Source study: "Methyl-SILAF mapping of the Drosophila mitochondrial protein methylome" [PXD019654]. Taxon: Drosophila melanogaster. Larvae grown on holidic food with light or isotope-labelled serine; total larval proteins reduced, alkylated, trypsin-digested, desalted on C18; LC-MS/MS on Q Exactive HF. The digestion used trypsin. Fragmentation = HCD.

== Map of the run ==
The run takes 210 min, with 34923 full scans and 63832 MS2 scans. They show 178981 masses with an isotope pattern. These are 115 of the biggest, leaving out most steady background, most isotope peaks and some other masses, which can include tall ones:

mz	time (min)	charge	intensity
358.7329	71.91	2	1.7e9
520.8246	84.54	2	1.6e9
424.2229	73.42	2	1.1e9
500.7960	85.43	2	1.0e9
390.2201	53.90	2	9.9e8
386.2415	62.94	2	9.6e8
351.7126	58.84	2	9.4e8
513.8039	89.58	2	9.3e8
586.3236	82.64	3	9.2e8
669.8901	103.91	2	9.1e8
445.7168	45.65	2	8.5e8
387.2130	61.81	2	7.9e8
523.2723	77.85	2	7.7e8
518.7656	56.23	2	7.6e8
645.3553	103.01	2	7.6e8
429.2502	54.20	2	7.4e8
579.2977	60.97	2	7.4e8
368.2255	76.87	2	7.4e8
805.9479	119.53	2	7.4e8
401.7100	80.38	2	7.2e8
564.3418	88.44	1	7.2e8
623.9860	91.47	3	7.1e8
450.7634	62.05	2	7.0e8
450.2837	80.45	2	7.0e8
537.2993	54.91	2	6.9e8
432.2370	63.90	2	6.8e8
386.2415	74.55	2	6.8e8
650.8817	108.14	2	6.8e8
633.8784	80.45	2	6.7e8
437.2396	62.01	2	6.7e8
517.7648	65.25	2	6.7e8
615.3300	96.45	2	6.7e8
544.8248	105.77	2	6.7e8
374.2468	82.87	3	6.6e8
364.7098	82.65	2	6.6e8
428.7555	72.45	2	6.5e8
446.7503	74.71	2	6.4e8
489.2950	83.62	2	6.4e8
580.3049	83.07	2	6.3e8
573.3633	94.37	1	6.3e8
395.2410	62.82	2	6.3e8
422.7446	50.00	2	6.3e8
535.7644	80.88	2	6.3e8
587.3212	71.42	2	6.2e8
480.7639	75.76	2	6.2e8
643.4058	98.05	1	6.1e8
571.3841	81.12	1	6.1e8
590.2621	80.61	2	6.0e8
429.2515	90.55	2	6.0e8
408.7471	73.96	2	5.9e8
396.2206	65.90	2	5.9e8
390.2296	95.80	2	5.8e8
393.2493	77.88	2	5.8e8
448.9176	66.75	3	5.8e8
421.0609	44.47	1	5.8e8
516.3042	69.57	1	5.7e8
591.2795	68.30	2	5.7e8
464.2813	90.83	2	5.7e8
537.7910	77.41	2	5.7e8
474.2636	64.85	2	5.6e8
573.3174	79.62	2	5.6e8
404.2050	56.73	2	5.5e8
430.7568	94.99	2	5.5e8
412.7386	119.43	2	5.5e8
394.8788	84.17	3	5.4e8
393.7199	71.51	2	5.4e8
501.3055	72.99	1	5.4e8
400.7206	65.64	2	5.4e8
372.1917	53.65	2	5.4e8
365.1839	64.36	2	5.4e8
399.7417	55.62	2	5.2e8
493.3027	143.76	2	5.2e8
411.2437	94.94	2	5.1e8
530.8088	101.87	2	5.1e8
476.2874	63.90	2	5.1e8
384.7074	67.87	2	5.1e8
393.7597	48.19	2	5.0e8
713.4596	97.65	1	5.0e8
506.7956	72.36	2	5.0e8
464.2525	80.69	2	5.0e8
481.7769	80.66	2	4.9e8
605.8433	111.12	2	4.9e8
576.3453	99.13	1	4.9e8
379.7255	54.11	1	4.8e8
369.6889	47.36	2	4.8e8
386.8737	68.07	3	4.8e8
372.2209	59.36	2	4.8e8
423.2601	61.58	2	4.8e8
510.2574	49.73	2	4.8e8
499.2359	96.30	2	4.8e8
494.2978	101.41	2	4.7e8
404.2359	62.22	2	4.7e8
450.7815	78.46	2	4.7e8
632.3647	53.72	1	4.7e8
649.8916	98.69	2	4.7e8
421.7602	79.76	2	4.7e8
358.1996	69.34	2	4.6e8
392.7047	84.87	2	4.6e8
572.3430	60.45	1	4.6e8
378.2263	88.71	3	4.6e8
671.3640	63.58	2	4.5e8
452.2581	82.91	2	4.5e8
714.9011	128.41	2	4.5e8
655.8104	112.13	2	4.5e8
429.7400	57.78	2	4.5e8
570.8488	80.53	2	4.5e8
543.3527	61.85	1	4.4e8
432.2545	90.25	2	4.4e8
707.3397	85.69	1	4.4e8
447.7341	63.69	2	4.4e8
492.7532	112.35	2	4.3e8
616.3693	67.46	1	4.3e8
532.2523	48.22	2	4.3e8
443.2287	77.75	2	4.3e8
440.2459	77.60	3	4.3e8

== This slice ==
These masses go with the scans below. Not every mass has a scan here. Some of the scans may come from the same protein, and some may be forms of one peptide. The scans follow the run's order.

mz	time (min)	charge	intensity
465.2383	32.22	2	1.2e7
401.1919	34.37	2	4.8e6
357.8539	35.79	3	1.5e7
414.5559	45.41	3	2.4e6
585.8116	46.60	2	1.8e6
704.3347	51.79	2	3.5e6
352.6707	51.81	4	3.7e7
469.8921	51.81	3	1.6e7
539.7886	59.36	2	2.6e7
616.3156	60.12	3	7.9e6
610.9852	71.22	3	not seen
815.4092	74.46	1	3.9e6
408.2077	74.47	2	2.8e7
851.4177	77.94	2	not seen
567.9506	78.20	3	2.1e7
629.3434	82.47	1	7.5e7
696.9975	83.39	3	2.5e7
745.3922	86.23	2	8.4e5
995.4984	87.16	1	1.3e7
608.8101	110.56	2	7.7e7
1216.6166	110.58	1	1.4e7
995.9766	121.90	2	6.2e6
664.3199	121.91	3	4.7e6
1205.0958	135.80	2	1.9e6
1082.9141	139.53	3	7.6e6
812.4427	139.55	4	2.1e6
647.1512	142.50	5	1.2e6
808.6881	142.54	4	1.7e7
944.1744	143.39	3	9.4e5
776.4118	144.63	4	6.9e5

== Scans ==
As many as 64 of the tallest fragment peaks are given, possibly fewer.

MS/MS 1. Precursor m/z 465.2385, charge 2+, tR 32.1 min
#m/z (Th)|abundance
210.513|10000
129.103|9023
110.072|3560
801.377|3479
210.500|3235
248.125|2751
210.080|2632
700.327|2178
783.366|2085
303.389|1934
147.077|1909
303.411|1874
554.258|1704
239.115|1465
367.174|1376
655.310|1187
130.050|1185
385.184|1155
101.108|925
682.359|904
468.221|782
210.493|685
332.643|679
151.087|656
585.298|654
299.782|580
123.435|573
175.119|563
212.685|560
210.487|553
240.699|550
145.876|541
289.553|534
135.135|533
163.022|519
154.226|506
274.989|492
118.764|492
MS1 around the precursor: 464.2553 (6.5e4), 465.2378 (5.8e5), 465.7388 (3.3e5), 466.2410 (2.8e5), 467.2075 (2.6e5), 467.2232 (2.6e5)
Fragment annotation: y1 = 147.077; y2 = 248.125; y3 = 385.184; y5 = 585.298; y6 = 700.327; y7 = 801.377; b6 = 682.359; y1-17 = 130.050; y3-18 = 367.174; y4-18 = 468.221; y7-18 = 783.366; a1 = 101.108; H immonium = 110.072
What it could be:
* KTDVTHTQ (near certain)

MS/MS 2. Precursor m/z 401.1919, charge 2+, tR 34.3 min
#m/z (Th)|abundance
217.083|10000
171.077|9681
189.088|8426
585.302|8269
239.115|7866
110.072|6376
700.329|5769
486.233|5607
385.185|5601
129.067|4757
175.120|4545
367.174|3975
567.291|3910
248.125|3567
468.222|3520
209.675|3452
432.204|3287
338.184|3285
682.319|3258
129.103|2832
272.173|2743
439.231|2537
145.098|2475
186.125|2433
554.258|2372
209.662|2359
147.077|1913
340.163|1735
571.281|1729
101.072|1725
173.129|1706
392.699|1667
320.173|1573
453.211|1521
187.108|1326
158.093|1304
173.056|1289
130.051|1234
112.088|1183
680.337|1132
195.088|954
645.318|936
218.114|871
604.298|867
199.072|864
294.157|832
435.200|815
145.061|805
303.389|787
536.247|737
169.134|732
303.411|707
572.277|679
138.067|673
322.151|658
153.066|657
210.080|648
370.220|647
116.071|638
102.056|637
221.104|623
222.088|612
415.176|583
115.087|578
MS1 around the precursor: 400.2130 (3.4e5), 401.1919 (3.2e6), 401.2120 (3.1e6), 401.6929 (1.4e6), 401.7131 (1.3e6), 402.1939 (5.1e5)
Compared with scan 1, the neutral mass is about 128.09 Da lighter. Shared peaks include scan 1's y1, y2, y3, y5 and y6. Moved by the same mass: that scan's b6 to 554.258 (b5 here).
Fragment annotation: y1 = 147.077; y2 = 248.125; y3 = 385.185; y4 = 486.233; y5 = 585.302; y6 = 700.329; b2 = 217.083; b5 = 554.258; y1-18 = 129.067; y1-17 = 130.051; y3-18 = 367.174; y4-18 = 468.222; y5-18 = 567.291; y6-18 = 682.319; b2-18 = 199.072; b5-18 = 536.247; a2 = 189.088; int TH-18 = 221.104; int TH = 239.115; int VTH-18 = 320.173; int THT-18 = 322.151; int VTH = 338.184; int THT = 340.163; int VTHT = 439.231; int DVTH = 453.211; Q immonium = 101.072; H immonium = 110.072
What it could be:
* TDVTHTQ (near certain)

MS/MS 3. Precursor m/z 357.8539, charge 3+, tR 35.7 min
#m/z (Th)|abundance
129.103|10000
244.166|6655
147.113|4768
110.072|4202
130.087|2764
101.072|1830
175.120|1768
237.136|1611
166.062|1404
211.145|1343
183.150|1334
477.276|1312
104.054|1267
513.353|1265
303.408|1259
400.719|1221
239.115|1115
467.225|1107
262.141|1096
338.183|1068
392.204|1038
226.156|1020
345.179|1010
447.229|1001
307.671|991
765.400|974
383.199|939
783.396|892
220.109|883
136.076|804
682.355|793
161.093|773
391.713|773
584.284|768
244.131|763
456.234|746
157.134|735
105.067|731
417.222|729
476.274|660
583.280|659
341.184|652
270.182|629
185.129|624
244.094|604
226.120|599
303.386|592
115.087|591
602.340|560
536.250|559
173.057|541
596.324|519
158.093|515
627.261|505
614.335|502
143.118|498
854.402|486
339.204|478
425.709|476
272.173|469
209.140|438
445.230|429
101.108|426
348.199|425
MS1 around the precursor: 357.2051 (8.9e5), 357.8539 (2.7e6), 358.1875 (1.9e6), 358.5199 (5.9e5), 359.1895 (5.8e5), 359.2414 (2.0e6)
Fragment annotation: y2 = 161.093; b3 = 345.179; b6 = 682.355; b7 = 783.396; b7^2 = 392.204; b8^2 = 456.234; b7-18^2 = 383.199; b8-18^2 = 447.229; a1 = 101.108; Q immonium = 101.072; H immonium = 110.072
What it could be:
* KTDVTHTQAA (toss-up)

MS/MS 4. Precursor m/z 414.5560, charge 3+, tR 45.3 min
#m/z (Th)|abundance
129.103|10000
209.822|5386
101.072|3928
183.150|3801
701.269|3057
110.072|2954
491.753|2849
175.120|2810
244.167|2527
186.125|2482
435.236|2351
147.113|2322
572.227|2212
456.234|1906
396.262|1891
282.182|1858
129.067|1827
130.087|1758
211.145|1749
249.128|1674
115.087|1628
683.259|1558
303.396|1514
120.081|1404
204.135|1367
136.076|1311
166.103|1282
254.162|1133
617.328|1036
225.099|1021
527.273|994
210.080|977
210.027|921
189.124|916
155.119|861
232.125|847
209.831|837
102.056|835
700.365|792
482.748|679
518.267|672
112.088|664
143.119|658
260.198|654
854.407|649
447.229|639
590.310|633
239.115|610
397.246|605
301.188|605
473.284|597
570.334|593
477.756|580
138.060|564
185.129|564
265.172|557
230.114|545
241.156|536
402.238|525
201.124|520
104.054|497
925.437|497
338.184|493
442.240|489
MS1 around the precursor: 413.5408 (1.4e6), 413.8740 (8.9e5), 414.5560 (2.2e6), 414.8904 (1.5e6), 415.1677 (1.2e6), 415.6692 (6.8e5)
Fragment annotation: y2 = 189.124; b8^2 = 456.234; b9^2 = 491.753; b10^2 = 527.273; b8-18^2 = 447.229; b9-18^2 = 482.748; b10-18^2 = 518.267; Q immonium = 101.072; H immonium = 110.072
What it could be:
* KTDVTHTQAAVA (toss-up)

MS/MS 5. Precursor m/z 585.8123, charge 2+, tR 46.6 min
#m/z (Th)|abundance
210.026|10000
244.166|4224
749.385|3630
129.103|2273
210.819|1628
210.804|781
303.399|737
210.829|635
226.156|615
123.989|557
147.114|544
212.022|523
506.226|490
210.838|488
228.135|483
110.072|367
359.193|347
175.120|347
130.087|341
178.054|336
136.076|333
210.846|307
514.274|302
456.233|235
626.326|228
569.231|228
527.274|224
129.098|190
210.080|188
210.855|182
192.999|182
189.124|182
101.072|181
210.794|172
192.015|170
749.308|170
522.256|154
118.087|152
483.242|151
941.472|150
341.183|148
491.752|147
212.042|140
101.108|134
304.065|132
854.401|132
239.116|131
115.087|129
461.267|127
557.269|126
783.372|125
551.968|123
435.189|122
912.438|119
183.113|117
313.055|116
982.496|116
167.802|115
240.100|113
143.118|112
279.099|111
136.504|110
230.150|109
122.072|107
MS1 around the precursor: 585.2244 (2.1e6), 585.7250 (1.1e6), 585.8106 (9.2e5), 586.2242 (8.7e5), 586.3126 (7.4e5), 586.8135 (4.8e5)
Fragment annotation: y1 = 118.087; y2 = 189.124; y6 = 626.326; y9 = 941.472; b2 = 230.150; b8^2 = 456.233; b9 = 982.496; b9^2 = 491.752; b10^2 = 527.274; b9-17^2 = 483.242; a1 = 101.108; Q immonium = 101.072; H immonium = 110.072
What it could be:
* KTDVTHTQAAV (toss-up)

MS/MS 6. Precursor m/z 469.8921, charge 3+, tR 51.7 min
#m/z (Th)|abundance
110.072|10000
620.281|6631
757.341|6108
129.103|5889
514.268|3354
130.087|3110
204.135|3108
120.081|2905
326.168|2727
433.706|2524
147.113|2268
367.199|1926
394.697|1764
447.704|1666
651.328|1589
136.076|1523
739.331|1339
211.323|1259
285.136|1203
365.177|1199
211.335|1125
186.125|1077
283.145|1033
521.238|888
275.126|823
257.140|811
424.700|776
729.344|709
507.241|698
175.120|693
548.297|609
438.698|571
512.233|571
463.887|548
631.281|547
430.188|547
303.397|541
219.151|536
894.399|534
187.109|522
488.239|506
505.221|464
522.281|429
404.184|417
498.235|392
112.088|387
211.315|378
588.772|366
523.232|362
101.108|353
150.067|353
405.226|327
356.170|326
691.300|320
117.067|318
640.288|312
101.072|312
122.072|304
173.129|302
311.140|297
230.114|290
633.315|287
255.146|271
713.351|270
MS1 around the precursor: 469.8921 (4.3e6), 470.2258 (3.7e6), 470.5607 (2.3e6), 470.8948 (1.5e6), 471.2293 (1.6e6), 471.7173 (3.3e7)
Fragment annotation: y1 = 147.113; y2 = 204.135; y3 = 367.199; y4 = 514.268; y5 = 651.328; y5^2 = 326.168; y6^2 = 394.697; b6 = 620.281; b7 = 757.341; b8 = 894.399; b8^2 = 447.704; b9^2 = 521.238; b11^2 = 631.281; y1-18 = 129.103; y1-17 = 130.087; y2-18 = 186.125; y2-17 = 187.109; b7-18 = 739.331; b8-18^2 = 438.698; b9-18^2 = 512.233; a2 = 117.067; a7 = 729.344; precursor-18^3 = 463.887; int HF-28 = 257.140; int HH = 275.126; int FY-28 = 283.145; int HF = 285.136; int FY = 311.140; int HFYG = 505.221; K immonium = 101.108; H immonium = 110.072; R-17 immonium = 112.088; F immonium = 120.081; Y immonium = 136.076
What it could be:
* GSFRGDHHFYGK (near certain)

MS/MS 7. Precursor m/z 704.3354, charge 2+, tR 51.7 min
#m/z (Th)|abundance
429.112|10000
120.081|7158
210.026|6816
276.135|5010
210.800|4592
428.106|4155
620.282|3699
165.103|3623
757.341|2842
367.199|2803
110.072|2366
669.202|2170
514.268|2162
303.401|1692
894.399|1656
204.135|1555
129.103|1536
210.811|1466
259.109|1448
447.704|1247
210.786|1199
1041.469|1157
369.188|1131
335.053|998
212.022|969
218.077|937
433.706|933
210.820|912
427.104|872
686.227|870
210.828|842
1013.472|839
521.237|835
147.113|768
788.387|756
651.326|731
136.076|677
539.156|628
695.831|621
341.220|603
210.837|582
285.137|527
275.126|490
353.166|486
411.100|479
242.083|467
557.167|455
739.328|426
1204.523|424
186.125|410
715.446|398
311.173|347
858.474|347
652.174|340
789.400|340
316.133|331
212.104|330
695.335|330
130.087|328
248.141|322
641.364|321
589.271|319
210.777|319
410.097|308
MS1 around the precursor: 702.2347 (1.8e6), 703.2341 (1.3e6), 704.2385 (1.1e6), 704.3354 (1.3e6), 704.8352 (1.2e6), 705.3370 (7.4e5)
Same neutral mass as scan 6, in a different charge state and at about the same time. The peaks in common include that scan's b8, b8^2, b9^2, y1, y2, y3, y4 and y5.
Fragment annotation: y1 = 147.113; y2 = 204.135; y3 = 367.199; y4 = 514.268; y5 = 651.326; y6 = 788.387; b6 = 620.282; b7 = 757.341; b8 = 894.399; b8^2 = 447.704; b9 = 1041.469; b9^2 = 521.237; b10 = 1204.523; y1-18 = 129.103; y1-17 = 130.087; y2-18 = 186.125; b7-18 = 739.328; a9 = 1013.472; precursor-18^2 = 695.335; H immonium = 110.072; F immonium = 120.081; Y immonium = 136.076
What it could be:
* GSFRGDHHFYGK (near certain)

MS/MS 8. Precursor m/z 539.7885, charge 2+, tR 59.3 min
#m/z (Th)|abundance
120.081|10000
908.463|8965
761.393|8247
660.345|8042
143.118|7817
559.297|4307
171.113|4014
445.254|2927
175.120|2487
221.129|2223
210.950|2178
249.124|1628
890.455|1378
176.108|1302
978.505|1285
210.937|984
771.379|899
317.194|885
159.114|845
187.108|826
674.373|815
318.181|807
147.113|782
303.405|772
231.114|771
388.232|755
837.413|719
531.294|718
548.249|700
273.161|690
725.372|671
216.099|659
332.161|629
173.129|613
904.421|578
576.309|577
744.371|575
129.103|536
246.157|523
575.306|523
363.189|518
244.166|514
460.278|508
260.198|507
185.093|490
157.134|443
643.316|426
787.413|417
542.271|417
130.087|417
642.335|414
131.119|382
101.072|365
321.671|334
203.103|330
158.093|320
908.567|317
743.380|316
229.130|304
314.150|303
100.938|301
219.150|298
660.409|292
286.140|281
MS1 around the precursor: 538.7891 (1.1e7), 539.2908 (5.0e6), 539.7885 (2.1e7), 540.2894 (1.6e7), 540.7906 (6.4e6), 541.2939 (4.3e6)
Fragment annotation: y1 = 175.120; y2 = 246.157; y3 = 317.194; y4 = 388.232; y5 = 445.254; y6 = 559.297; y7 = 660.345; y8 = 761.393; y9 = 908.463; b2 = 171.113; b3 = 318.181; y1-17 = 158.093; y2-17 = 229.130; y6-17 = 542.271; y7-18 = 642.335; y7-17 = 643.316; y7-18^2 = 321.671; y8-18 = 743.380; y9-18 = 890.455; b8-18 = 744.371; a2 = 143.118; int TT-18 = 185.093; int TT = 203.103; int TN = 216.099; int FT-28 = 221.129; int FT-18 = 231.114; int FT = 249.124; F immonium = 120.081
What it could be:
* AVFTTNGAAAR (near certain)

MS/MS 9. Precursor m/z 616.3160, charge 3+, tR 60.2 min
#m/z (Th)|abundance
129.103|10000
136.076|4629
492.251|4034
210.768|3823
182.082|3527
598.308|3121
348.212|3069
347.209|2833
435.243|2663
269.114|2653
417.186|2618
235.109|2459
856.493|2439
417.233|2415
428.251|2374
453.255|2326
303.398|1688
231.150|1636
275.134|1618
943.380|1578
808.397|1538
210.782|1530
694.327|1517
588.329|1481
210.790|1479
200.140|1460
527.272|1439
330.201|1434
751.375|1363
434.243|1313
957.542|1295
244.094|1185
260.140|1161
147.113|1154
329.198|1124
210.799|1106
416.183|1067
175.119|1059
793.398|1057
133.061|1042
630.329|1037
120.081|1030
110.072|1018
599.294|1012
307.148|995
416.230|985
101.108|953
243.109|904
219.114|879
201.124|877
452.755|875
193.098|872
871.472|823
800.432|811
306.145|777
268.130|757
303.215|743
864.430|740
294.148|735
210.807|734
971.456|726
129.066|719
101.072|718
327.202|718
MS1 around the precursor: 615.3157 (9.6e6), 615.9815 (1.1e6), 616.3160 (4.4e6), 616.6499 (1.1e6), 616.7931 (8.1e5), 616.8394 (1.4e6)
Fragment annotation: y1 = 147.113; y2 = 294.148; y4 = 492.251; y6 = 694.327; y7 = 793.398; y8 = 864.430; y14^2 = 751.375; b10^2 = 527.272; y1-18 = 129.103; y4-64 = 428.251; y6-64 = 630.329; y8-64 = 800.432; y9-64 = 871.472; a1 = 101.108; Q immonium = 101.072; H immonium = 110.072
What it could be:
* KTDVTHTQAAVAMPTM[+15.9949]K with an M+1 precursor (very likely)

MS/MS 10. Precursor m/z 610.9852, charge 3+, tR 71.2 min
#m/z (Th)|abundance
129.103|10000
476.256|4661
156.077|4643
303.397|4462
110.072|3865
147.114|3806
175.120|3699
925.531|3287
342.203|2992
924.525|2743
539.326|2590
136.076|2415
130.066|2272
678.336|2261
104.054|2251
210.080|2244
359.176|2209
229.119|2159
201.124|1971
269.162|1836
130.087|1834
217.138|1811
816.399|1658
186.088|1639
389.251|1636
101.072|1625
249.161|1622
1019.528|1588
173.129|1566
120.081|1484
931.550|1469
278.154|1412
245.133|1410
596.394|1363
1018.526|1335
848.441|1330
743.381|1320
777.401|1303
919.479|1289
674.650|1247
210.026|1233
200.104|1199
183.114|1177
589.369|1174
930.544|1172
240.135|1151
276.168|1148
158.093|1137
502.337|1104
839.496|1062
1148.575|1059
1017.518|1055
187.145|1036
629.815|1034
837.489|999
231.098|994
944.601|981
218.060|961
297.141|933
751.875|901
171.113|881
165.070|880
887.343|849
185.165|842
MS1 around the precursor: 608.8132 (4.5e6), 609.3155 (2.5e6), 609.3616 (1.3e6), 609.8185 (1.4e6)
Fragment annotation: y1 = 147.114; y2 = 278.154; y4 = 476.256; y6 = 678.336; y7 = 777.401; y8 = 848.441; y9 = 919.479; y14^2 = 743.381; y1-18 = 129.103; y1-17 = 130.087; Q immonium = 101.072; M immonium = 104.054; H immonium = 110.072
What it could be:
* KTDVTHTQAAVAMPTMK with an M+1 precursor (near certain)

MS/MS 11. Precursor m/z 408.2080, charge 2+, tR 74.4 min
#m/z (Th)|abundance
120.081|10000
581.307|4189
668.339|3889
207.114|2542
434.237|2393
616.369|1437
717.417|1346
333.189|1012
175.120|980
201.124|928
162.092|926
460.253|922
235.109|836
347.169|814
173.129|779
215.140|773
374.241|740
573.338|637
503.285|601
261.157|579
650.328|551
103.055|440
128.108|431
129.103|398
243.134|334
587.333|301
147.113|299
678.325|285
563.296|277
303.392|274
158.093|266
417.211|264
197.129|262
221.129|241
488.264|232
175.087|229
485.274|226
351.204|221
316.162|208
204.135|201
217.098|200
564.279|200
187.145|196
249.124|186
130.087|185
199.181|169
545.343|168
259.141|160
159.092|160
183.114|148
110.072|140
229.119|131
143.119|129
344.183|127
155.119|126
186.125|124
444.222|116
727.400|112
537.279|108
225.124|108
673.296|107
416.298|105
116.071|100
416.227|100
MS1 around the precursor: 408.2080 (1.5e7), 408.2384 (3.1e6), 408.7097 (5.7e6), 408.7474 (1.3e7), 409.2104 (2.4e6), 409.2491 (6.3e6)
Fragment annotation: y1 = 175.120; y3 = 333.189; y4 = 434.237; y5 = 581.307; y6 = 668.339; b2 = 235.109; y1-17 = 158.093; y2-17 = 259.141; y3-17 = 316.162; y4-18 = 416.227; y4-17 = 417.211; y5-18 = 563.296; y5-17 = 564.279; y6-18 = 650.328; b2-18 = 217.098; a2 = 207.114; int FT-28 = 221.129; int FT = 249.124; F immonium = 120.081
What it could be:
* FSFTGTR (near certain)

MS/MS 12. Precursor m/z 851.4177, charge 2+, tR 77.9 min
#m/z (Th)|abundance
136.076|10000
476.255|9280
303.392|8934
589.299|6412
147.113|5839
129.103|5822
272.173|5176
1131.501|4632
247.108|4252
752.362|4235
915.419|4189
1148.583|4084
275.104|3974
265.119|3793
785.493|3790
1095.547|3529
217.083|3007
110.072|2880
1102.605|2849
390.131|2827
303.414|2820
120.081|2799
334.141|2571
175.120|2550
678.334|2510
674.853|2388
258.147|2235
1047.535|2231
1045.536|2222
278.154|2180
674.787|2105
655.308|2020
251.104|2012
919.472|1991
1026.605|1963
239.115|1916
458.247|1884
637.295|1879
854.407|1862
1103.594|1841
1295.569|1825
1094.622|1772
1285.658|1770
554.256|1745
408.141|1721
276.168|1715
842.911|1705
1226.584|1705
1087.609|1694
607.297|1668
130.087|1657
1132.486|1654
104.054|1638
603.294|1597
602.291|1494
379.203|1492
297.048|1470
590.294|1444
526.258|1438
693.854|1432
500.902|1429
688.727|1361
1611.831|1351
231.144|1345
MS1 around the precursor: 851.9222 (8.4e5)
Compared with scan 2, this peptide measures about 900.45 Da heavier. The peaks in common include that scan's b2 and b5. Moved by the same mass: that scan's y1 to 1047.535 (y10 here), y2 to 1148.583 (y11 here), y3 to 1285.658 (y12 here).
Fragment annotation: y1 = 147.113; y2 = 278.154; y3 = 379.203; y4 = 476.255; y5 = 607.297; y6 = 678.334; y9 = 919.472; y10 = 1047.535; y11 = 1148.583; y12 = 1285.658; y13^2 = 693.854; b2 = 217.083; b5 = 554.256; b6 = 655.308; b8 = 854.407; b11 = 1095.547; b12 = 1226.584; y1-18 = 129.103; y1-17 = 130.087; y4-18 = 458.247; b6-18 = 637.295; precursor-17^2 = 842.911; M immonium = 104.054; H immonium = 110.072
What it could be:
* TDVTHTQAAVAMPTMK (very likely)

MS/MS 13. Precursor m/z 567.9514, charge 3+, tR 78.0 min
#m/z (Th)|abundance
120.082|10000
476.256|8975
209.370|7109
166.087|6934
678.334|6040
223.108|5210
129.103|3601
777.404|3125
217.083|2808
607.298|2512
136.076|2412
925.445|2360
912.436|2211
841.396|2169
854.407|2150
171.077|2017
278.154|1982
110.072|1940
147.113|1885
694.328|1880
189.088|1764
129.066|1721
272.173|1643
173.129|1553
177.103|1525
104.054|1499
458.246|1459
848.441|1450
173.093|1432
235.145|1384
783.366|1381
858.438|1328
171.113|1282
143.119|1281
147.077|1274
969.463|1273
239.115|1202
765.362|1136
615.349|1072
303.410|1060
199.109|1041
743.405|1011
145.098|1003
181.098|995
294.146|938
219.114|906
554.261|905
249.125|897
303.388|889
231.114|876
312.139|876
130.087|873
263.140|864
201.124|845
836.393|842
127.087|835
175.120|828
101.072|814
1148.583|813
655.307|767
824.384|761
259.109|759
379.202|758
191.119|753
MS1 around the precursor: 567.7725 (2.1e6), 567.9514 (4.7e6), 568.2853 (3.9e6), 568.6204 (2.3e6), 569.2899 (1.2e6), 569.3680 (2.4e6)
The same neutral mass as scan 12, in a different charge state and at about the same time. Recurring here: scan 12's b8, y1, y2, y3, y4, y5, y6 and y11.
Fragment annotation: y1 = 147.113; y2 = 278.154; y3 = 379.202; y4 = 476.256; y5 = 607.298; y6 = 678.334; y7 = 777.404; y8 = 848.441; y11 = 1148.583; b2 = 217.083; b5 = 554.261; b6 = 655.307; b7 = 783.366; b8 = 854.407; b9 = 925.445; y1-18 = 129.103; y1-17 = 130.087; y3-18^2 = 181.098; y4-18 = 458.246; b7-18 = 765.362; b8-18 = 836.393; a2 = 189.088; Q immonium = 101.072; M immonium = 104.054; H immonium = 110.072
What it could be:
* TDVTHTQAAVAMPTMK (near certain)

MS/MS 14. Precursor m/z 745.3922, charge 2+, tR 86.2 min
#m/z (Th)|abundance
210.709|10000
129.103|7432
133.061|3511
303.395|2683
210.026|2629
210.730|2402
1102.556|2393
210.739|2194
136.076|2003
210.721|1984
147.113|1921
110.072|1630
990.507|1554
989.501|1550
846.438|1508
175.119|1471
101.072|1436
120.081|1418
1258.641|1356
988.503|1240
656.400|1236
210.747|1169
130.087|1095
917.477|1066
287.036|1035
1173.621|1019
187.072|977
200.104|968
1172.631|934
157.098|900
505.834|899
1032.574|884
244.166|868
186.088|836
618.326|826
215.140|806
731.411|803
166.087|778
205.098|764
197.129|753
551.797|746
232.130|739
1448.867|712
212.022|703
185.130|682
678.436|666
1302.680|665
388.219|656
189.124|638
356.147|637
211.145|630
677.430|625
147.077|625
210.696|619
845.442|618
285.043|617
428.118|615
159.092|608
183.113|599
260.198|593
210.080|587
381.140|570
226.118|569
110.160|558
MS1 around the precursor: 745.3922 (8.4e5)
Fragment annotation: y1 = 133.061; y2 = 232.130; y4 = 388.219; b5 = 618.326; b6 = 731.411; b7 = 846.438; b8 = 917.477; b10 = 1102.556; b12 = 1258.641; Q immonium = 101.072; F immonium = 120.081
What it could be:
* KFVNEIDAGQVGVN (near certain)

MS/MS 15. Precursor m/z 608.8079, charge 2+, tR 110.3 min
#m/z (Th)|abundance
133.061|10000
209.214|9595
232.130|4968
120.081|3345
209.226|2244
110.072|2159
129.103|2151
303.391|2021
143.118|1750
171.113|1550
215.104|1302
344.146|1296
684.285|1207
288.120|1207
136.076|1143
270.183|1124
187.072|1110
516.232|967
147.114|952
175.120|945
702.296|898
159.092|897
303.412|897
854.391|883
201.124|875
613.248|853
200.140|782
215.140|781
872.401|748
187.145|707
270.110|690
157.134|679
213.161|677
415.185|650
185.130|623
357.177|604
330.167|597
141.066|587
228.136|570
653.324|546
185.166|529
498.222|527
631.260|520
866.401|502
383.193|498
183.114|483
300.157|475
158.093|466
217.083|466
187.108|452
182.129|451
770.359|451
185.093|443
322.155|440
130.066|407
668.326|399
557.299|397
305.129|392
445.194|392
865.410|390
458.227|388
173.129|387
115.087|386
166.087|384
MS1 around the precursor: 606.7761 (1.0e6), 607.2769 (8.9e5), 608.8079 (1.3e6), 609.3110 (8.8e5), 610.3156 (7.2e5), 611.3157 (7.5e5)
Fragment annotation: y1 = 133.061; y2 = 232.130; b2 = 187.072; b3 = 288.120; b5 = 516.232; b6 = 631.260; b7 = 702.296; b9 = 872.401; y2-17 = 215.104; b3-18 = 270.110; b4-18 = 383.193; b5-18 = 498.222; b6-18 = 613.248; b7-18 = 684.285; b9-18 = 854.391; int GIV = 270.183; int DAI = 300.157; int DTL = 330.167; int LDD = 344.146; int DAIG = 357.177; int LDDA = 415.185; int DTLD = 445.194
What it could be:
* ADTLDDAIGIVN (near certain)

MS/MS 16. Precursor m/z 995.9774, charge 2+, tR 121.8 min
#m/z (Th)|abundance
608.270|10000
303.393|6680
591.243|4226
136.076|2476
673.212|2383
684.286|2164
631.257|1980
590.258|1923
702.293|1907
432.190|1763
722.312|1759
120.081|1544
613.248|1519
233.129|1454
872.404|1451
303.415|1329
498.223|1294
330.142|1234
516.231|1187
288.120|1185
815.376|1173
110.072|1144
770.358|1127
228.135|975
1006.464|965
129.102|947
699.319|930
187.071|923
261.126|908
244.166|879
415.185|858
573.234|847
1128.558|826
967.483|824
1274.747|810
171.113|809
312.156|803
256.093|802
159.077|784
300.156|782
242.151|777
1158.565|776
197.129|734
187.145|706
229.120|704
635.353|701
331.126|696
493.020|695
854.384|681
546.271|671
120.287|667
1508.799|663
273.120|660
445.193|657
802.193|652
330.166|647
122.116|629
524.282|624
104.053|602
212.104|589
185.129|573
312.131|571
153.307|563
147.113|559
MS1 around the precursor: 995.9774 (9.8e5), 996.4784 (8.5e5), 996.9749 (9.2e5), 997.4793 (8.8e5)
Compared with scan 15, this peptide measures about 774.34 Da heavier. Shared peaks include scan 15's b2, b3, b5, b6, b7 and b9. Shifted by that mass: scan 15's y2 to 1006.464 (y10 here).
Fragment annotation: y6 = 608.270; y7 = 722.312; y10 = 1006.464; b2 = 187.071; b3 = 288.120; b5 = 516.231; b6 = 631.257; b7 = 702.293; b8 = 815.376; b9 = 872.404; y3-18 = 273.120; y4-18 = 330.142; y4-17 = 331.126; y6-18 = 590.258; y6-17 = 591.243; y12-18 = 1158.565; b5-18 = 498.223; b6-18 = 613.248; b7-18 = 684.286; b9-18 = 854.384; b10-18 = 967.483; a2 = 159.077; int IG = 171.113; int AI = 185.129; int NP = 212.104; int LD = 229.120; int PY-28 = 233.129; int AIG = 242.151; int PY = 261.126; int DAI = 300.156; int DTL-18 = 312.156; int DTL = 330.166; int LDDA = 415.185; int NPYG = 432.190; int DTLD = 445.193; Y immonium = 136.076
What it could be:
* ADTLDDAIGIVNANPYGNGT (near certain)

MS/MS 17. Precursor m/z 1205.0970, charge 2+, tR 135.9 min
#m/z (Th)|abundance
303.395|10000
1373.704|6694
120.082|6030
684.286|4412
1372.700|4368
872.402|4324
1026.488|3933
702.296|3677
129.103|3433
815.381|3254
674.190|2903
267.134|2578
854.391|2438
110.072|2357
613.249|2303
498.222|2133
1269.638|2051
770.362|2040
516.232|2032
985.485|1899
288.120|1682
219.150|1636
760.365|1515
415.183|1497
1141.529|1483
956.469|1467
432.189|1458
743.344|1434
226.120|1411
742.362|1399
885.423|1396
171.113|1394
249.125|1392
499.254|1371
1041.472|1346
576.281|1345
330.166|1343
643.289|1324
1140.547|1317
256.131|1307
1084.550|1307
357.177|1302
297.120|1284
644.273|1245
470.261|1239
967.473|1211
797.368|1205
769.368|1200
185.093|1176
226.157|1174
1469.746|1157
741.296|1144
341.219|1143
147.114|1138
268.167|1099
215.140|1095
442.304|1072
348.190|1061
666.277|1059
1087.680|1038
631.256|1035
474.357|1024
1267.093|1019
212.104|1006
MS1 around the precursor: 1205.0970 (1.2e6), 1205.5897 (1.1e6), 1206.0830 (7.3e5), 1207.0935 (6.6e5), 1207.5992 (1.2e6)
Compared with scan 16, this peptide measures about 418.24 Da heavier. The peaks in common include scan 16's b3, b5, b6, b7, b8 and b9. Moved by the same mass: scan 16's y6 to 1026.488 (y10 here), y7 to 1140.547 (y11 here).
Fragment annotation: y2 = 267.134; y10 = 1026.488; y11 = 1140.547; b3 = 288.120; b5 = 516.232; b6 = 631.256; b7 = 702.296; b8 = 815.381; b9 = 872.402; b10 = 985.485; b11 = 1084.550; b13 = 1269.638; y2-18 = 249.125; y3-18 = 348.190; b5-18 = 498.222; b6-18 = 613.249; b7-18 = 684.286; b8-18 = 797.368; b9-18 = 854.391; b10-18 = 967.473; int DTL = 330.166; int DAIG = 357.177; int LDDA = 415.183; int NPYG = 432.189; F immonium = 120.082
What it could be:
* ADTLDDAIGIVNANPYGNGTAVFT (very likely)

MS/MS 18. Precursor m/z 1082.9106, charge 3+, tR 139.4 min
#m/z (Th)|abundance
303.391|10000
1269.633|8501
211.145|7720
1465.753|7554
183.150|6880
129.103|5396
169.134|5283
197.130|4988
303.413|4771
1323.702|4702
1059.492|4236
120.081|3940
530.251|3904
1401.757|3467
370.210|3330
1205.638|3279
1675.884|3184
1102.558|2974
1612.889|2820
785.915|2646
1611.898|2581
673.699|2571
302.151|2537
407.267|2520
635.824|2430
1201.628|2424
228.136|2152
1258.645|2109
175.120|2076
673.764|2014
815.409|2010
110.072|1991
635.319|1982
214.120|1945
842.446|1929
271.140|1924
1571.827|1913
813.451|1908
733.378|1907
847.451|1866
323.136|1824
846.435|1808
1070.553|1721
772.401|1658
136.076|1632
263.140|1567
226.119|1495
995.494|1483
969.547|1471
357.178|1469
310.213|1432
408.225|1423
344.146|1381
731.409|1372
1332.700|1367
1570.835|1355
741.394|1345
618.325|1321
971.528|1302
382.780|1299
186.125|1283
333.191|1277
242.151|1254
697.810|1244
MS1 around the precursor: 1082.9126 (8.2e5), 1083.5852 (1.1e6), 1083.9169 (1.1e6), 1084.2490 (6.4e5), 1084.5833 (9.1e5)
Fragment annotation: y1 = 175.120; y3 = 333.191; y7 = 815.409; y9 = 1059.492; y9^2 = 530.251; y11 = 1269.633; y11^2 = 635.319; y13 = 1465.753; y13^2 = 733.378; y15 = 1675.884; b5 = 618.325; b6 = 731.409; b7 = 846.435; b10 = 1102.558; b11 = 1201.628; b12 = 1258.645; b15 = 1570.835; b15^2 = 785.915; y9-64 = 995.494; y11-64 = 1205.638; y13-64 = 1401.757; y15-64 = 1611.898; int GVN = 271.140; int VPI = 310.213; int NEI = 357.178; int VGVN = 370.210; int VPIP = 407.267; F immonium = 120.081; y11^2 M+1 = 635.824; b15 M+1 = 1571.827; y15-64 M+1 = 1612.889
What it could be:
* KFVNEIDAGQVGVNVPIPVPLPM[+15.9949]FSFTGTR with an M+1 precursor (very likely)

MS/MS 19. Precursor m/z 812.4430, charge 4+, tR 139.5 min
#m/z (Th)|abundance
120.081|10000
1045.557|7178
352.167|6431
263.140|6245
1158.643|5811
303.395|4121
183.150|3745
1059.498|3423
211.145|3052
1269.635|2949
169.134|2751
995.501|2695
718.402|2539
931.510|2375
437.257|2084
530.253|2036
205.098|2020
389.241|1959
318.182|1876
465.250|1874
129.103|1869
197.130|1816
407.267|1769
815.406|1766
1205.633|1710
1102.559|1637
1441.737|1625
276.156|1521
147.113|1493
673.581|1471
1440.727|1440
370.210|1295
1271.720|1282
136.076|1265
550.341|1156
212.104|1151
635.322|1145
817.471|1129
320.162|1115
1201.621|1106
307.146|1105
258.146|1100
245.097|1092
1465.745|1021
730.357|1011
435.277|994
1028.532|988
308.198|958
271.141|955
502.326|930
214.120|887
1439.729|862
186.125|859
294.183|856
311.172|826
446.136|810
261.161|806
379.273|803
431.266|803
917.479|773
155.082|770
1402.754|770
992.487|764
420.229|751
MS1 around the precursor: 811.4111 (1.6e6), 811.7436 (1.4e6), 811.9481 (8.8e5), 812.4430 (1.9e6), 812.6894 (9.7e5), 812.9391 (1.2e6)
Fragment annotation: y7 = 815.406; y9 = 1059.498; y9^2 = 530.253; y11 = 1269.635; y11^2 = 635.322; b8 = 917.479; b10 = 1102.559; b11 = 1201.621; y9-64 = 995.501; y11-64 = 1205.633; int GVN = 271.141; int PVP = 294.183; int PIP = 308.198; int NVP = 311.172; int VGVN = 370.210; int VPIP = 407.267; F immonium = 120.081
What it could be:
* KFVNEIDAGQVGVNVPIPVPLPM[+15.9949]FSFTGTR with an M+1 precursor (toss-up)
* KFVNEIDAGQVGVN[+0.9840]VPIPVPLPM[+15.9949]FSFTGTR (long shot)
A deamidated peptide is hard to tell from a heavier isotope of the unmodified one.

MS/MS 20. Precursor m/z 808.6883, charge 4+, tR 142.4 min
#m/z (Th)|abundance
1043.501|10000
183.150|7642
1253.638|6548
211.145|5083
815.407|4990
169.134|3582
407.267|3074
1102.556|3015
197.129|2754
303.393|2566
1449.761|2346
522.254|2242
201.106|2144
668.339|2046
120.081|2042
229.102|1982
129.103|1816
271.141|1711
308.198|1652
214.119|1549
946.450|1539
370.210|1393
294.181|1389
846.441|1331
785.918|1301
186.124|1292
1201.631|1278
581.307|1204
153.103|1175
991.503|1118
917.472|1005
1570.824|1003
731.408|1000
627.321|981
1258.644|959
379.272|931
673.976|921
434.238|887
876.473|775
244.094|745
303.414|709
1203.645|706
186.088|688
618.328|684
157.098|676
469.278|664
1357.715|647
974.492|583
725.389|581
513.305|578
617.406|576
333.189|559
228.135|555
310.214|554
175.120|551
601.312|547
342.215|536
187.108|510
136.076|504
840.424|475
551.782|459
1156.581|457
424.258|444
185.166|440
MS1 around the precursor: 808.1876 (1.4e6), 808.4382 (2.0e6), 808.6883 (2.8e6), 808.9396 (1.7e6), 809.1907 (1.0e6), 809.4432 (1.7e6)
Fragment annotation: y1 = 175.120; y3 = 333.189; y4 = 434.238; y5 = 581.307; y6 = 668.339; y7 = 815.407; y8 = 946.450; y9 = 1043.501; y9^2 = 522.254; y10 = 1156.581; y11 = 1253.638; y11^2 = 627.321; y13 = 1449.761; y13^2 = 725.389; b5 = 618.328; b6 = 731.408; b7 = 846.441; b8 = 917.472; b9 = 974.492; b10 = 1102.556; b10^2 = 551.782; b11 = 1201.631; b11^2 = 601.312; b12 = 1258.644; b13 = 1357.715; b15 = 1570.824; b15^2 = 785.918; int VG-28 = 129.103; int VG = 157.098; int VP-28 = 169.134; int PI-28 = 183.150; int GQ = 186.088; int VN-28 = 186.124; int VP = 197.129; int PM-28 = 201.106; int PI = 211.145; int VN = 214.119; int QV = 228.135; int PM = 229.102; int NE = 244.094; int GVN = 271.141; int PVP = 294.181; int PIP = 308.198; int VPI = 310.214; int VGVN = 370.210; int VPIP = 407.267; int NVPI = 424.258; int PIPVPL = 617.406; F immonium = 120.081
What it could be:
* KFVNEIDAGQVGVNVPIPVPLPMFSFTGTR with an M+2 precursor (near certain)

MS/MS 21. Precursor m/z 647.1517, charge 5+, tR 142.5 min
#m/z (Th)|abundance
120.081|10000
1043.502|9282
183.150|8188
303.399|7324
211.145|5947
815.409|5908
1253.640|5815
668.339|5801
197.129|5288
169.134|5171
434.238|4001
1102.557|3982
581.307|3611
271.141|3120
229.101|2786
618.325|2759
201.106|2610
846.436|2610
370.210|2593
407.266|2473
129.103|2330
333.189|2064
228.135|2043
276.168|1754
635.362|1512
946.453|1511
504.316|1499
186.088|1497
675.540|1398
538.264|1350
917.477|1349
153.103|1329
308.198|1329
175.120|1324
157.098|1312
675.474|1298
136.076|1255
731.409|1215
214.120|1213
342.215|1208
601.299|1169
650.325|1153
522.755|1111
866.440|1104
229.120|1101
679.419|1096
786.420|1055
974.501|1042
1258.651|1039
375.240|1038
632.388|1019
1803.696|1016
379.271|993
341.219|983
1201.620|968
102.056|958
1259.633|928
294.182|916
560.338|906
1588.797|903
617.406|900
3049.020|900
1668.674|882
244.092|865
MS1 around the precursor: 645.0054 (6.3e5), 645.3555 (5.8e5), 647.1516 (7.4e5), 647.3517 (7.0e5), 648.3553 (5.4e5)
Fragment annotation: y1 = 175.120; y3 = 333.189; y4 = 434.238; y5 = 581.307; y6 = 668.339; y7 = 815.409; y8 = 946.453; y9 = 1043.502; y11 = 1253.640; b2 = 276.168; b3 = 375.240; b5 = 618.325; b6 = 731.409; b7 = 846.436; b8 = 917.477; b9 = 974.501; b10 = 1102.557; b11 = 1201.620; b12 = 1258.651; y6-18 = 650.325; b5-17 = 601.299; int VG-28 = 129.103; int VG = 157.098; int VP-28 = 169.134; int PI-28 = 183.150; int GQ = 186.088; int VP = 197.129; int PM-28 = 201.106; int PI = 211.145; int VN = 214.120; int QV = 228.135; int PM = 229.101; int ID = 229.120; int NE = 244.092; int GVN = 271.141; int PVP = 294.182; int PIP = 308.198; int VGVN = 370.210; int VPIP = 407.266; int PIPVPL = 617.406; int PVPLPM = 635.362; E immonium = 102.056; F immonium = 120.081
What it could be:
* KFVNEIDAGQVGVNVPIPVPLPMFSFTGTR with an M+2 precursor (very likely)
* KFVNEIDAGQVGVN[+0.9840]VPIPVPLPMFSFTGTR with an M+1 precursor (long shot)
A deamidated peptide is hard to tell from a heavier isotope of the unmodified one.

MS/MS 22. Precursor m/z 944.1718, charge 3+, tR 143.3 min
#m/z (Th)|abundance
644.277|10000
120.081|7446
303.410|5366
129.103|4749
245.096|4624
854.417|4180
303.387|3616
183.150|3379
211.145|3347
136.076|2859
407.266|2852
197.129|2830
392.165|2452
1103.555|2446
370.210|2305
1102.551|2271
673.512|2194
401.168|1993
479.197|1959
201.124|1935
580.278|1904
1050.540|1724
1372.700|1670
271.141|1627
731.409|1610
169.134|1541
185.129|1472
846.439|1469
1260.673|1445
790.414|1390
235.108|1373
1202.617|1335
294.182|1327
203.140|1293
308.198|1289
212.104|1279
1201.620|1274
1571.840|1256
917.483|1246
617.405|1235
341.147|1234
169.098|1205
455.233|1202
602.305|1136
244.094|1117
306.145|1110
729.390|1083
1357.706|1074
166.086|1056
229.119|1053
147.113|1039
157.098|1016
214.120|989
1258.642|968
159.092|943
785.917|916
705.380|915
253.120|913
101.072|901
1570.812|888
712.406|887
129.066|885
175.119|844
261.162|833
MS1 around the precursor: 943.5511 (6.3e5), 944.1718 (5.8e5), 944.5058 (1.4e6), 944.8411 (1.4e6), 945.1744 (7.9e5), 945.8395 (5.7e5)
Against scan 14, this peptide measures about 1340.72 Da heavier. Recurring here: that scan's b6, b7, b8, b10 and b12.
Fragment annotation: y1 = 166.086; y2 = 253.120; y5 = 644.277; y7 = 854.417; y9 = 1050.540; y11 = 1260.673; b6 = 731.409; b7 = 846.439; b8 = 917.483; b10 = 1102.551; b11 = 1201.620; b12 = 1258.642; b13 = 1357.706; b15 = 1570.812; b15^2 = 785.917; y2-18 = 235.108; y5-64 = 580.278; y7-64 = 790.414; int DAG = 244.094; int GVN = 271.141; int PVP = 294.182; int PIP = 308.198; int VGVN = 370.210; int PM[+15.9949]F = 392.165; int VPIP = 407.266; int PLPM[+15.9949] = 455.233; int PM[+15.9949]FS = 479.197; int PLPM[+15.9949]F = 602.305; int PIPVPL = 617.405; Q immonium = 101.072; F immonium = 120.081; b10 M+1 = 1103.555; b11 M+1 = 1202.617
What it could be:
* KFVNEIDAGQVGVNVPIPVPLPM[+15.9949]FSF (near certain)

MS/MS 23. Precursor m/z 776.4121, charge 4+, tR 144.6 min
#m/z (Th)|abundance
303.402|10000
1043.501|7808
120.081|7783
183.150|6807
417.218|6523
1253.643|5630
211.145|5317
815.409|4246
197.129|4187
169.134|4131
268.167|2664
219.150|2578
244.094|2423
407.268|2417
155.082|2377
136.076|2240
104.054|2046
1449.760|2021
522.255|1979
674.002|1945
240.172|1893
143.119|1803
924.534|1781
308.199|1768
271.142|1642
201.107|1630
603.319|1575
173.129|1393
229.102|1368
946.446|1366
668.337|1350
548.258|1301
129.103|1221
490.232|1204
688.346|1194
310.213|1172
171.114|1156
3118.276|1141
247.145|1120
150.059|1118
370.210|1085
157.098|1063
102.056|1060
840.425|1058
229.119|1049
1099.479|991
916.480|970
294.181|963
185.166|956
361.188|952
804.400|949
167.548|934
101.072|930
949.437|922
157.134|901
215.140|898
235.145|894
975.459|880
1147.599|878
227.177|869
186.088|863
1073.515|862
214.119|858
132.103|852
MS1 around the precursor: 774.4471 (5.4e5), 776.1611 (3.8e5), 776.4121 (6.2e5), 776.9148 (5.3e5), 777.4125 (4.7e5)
Fragment annotation: y6 = 668.337; y7 = 815.409; y8 = 946.446; y9 = 1043.501; y9^2 = 522.255; y11 = 1253.643; y13 = 1449.760; b2 = 247.145; b3 = 361.188; b4 = 490.232; b5 = 603.319; a2 = 219.150; int DAG = 244.094; int GVN = 271.142; int PVP = 294.181; int PIP = 308.199; int VPI = 310.213; int VGVN = 370.210; int VPIP = 407.268; Q immonium = 101.072; E immonium = 102.056; M immonium = 104.054; F immonium = 120.081
What it could be:
* FVNEIDAGQVGVNVPIPVPLPMFSFTGTR with an M+1 precursor (very likely)

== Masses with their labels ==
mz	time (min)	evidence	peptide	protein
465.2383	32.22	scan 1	KTDVTHTQ	CG17896
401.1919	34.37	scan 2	TDVTHTQ	CG17896
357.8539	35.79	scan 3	KTDVTHTQAA (only a guess)	CG17896, if the peptide is right
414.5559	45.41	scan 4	KTDVTHTQAAVA (uncertain)	CG17896, if the peptide is right
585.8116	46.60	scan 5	KTDVTHTQAAV (uncertain)	CG17896, if the peptide is right
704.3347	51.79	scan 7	GSFRGDHHFYGK	CG17896
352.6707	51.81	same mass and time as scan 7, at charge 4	GSFRGDHHFYGK	CG17896
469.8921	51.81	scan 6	GSFRGDHHFYGK	CG17896
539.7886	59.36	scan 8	AVFTTNGAAAR	CG17896
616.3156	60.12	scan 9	KTDVTHTQAAVAMPTM[+15.9949]K with an M+1 precursor	CG17896
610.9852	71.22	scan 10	KTDVTHTQAAVAMPTMK with an M+1 precursor	CG17896
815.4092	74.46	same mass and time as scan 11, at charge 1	FSFTGTR	CG17896
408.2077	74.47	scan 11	FSFTGTR	CG17896
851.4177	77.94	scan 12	TDVTHTQAAVAMPTMK	CG17896
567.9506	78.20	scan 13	TDVTHTQAAVAMPTMK	CG17896
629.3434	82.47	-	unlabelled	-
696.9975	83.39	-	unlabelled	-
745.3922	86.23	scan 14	KFVNEIDAGQVGVN	CG17896
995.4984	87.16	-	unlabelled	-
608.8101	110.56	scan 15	ADTLDDAIGIVN	CG17896
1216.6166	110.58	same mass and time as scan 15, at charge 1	ADTLDDAIGIVN	CG17896
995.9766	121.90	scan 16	ADTLDDAIGIVNANPYGNGT	CG17896
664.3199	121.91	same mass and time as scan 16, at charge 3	ADTLDDAIGIVNANPYGNGT	CG17896
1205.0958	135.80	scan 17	ADTLDDAIGIVNANPYGNGTAVFT	CG17896
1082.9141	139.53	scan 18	KFVNEIDAGQVGVNVPIPVPLPM[+15.9949]FSFTGTR with an M+1 precursor	CG17896
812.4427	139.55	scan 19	KFVNEIDAGQVGVNVPIPVPLPM[+15.9949]FSFTGTR with an M+1 precursor (uncertain)	CG17896, if the peptide is right
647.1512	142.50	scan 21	KFVNEIDAGQVGVNVPIPVPLPMFSFTGTR with an M+2 precursor	CG17896
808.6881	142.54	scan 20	KFVNEIDAGQVGVNVPIPVPLPMFSFTGTR with an M+2 precursor	CG17896
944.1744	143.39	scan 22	KFVNEIDAGQVGVNVPIPVPLPM[+15.9949]FSF	CG17896
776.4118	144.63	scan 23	FVNEIDAGQVGVNVPIPVPLPMFSFTGTR with an M+1 precursor	CG17896

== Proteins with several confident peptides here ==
- Scans 1, 2, 6, 7, 8, 9, 10, 11, 12, 13, 14, 15, 16, 17, 18, 20, 21, 22 and 23: 14 peptides of Probable methylmalonate-semialdehyde/malonate-semialdehyde dehydrogenase [acylating], mitochondrial (CG17896, Q7KW39). These scans cover residues 414-486 and 504-520 of its 520 residues. Scans 3, 4, 5 and 19 may belong here too.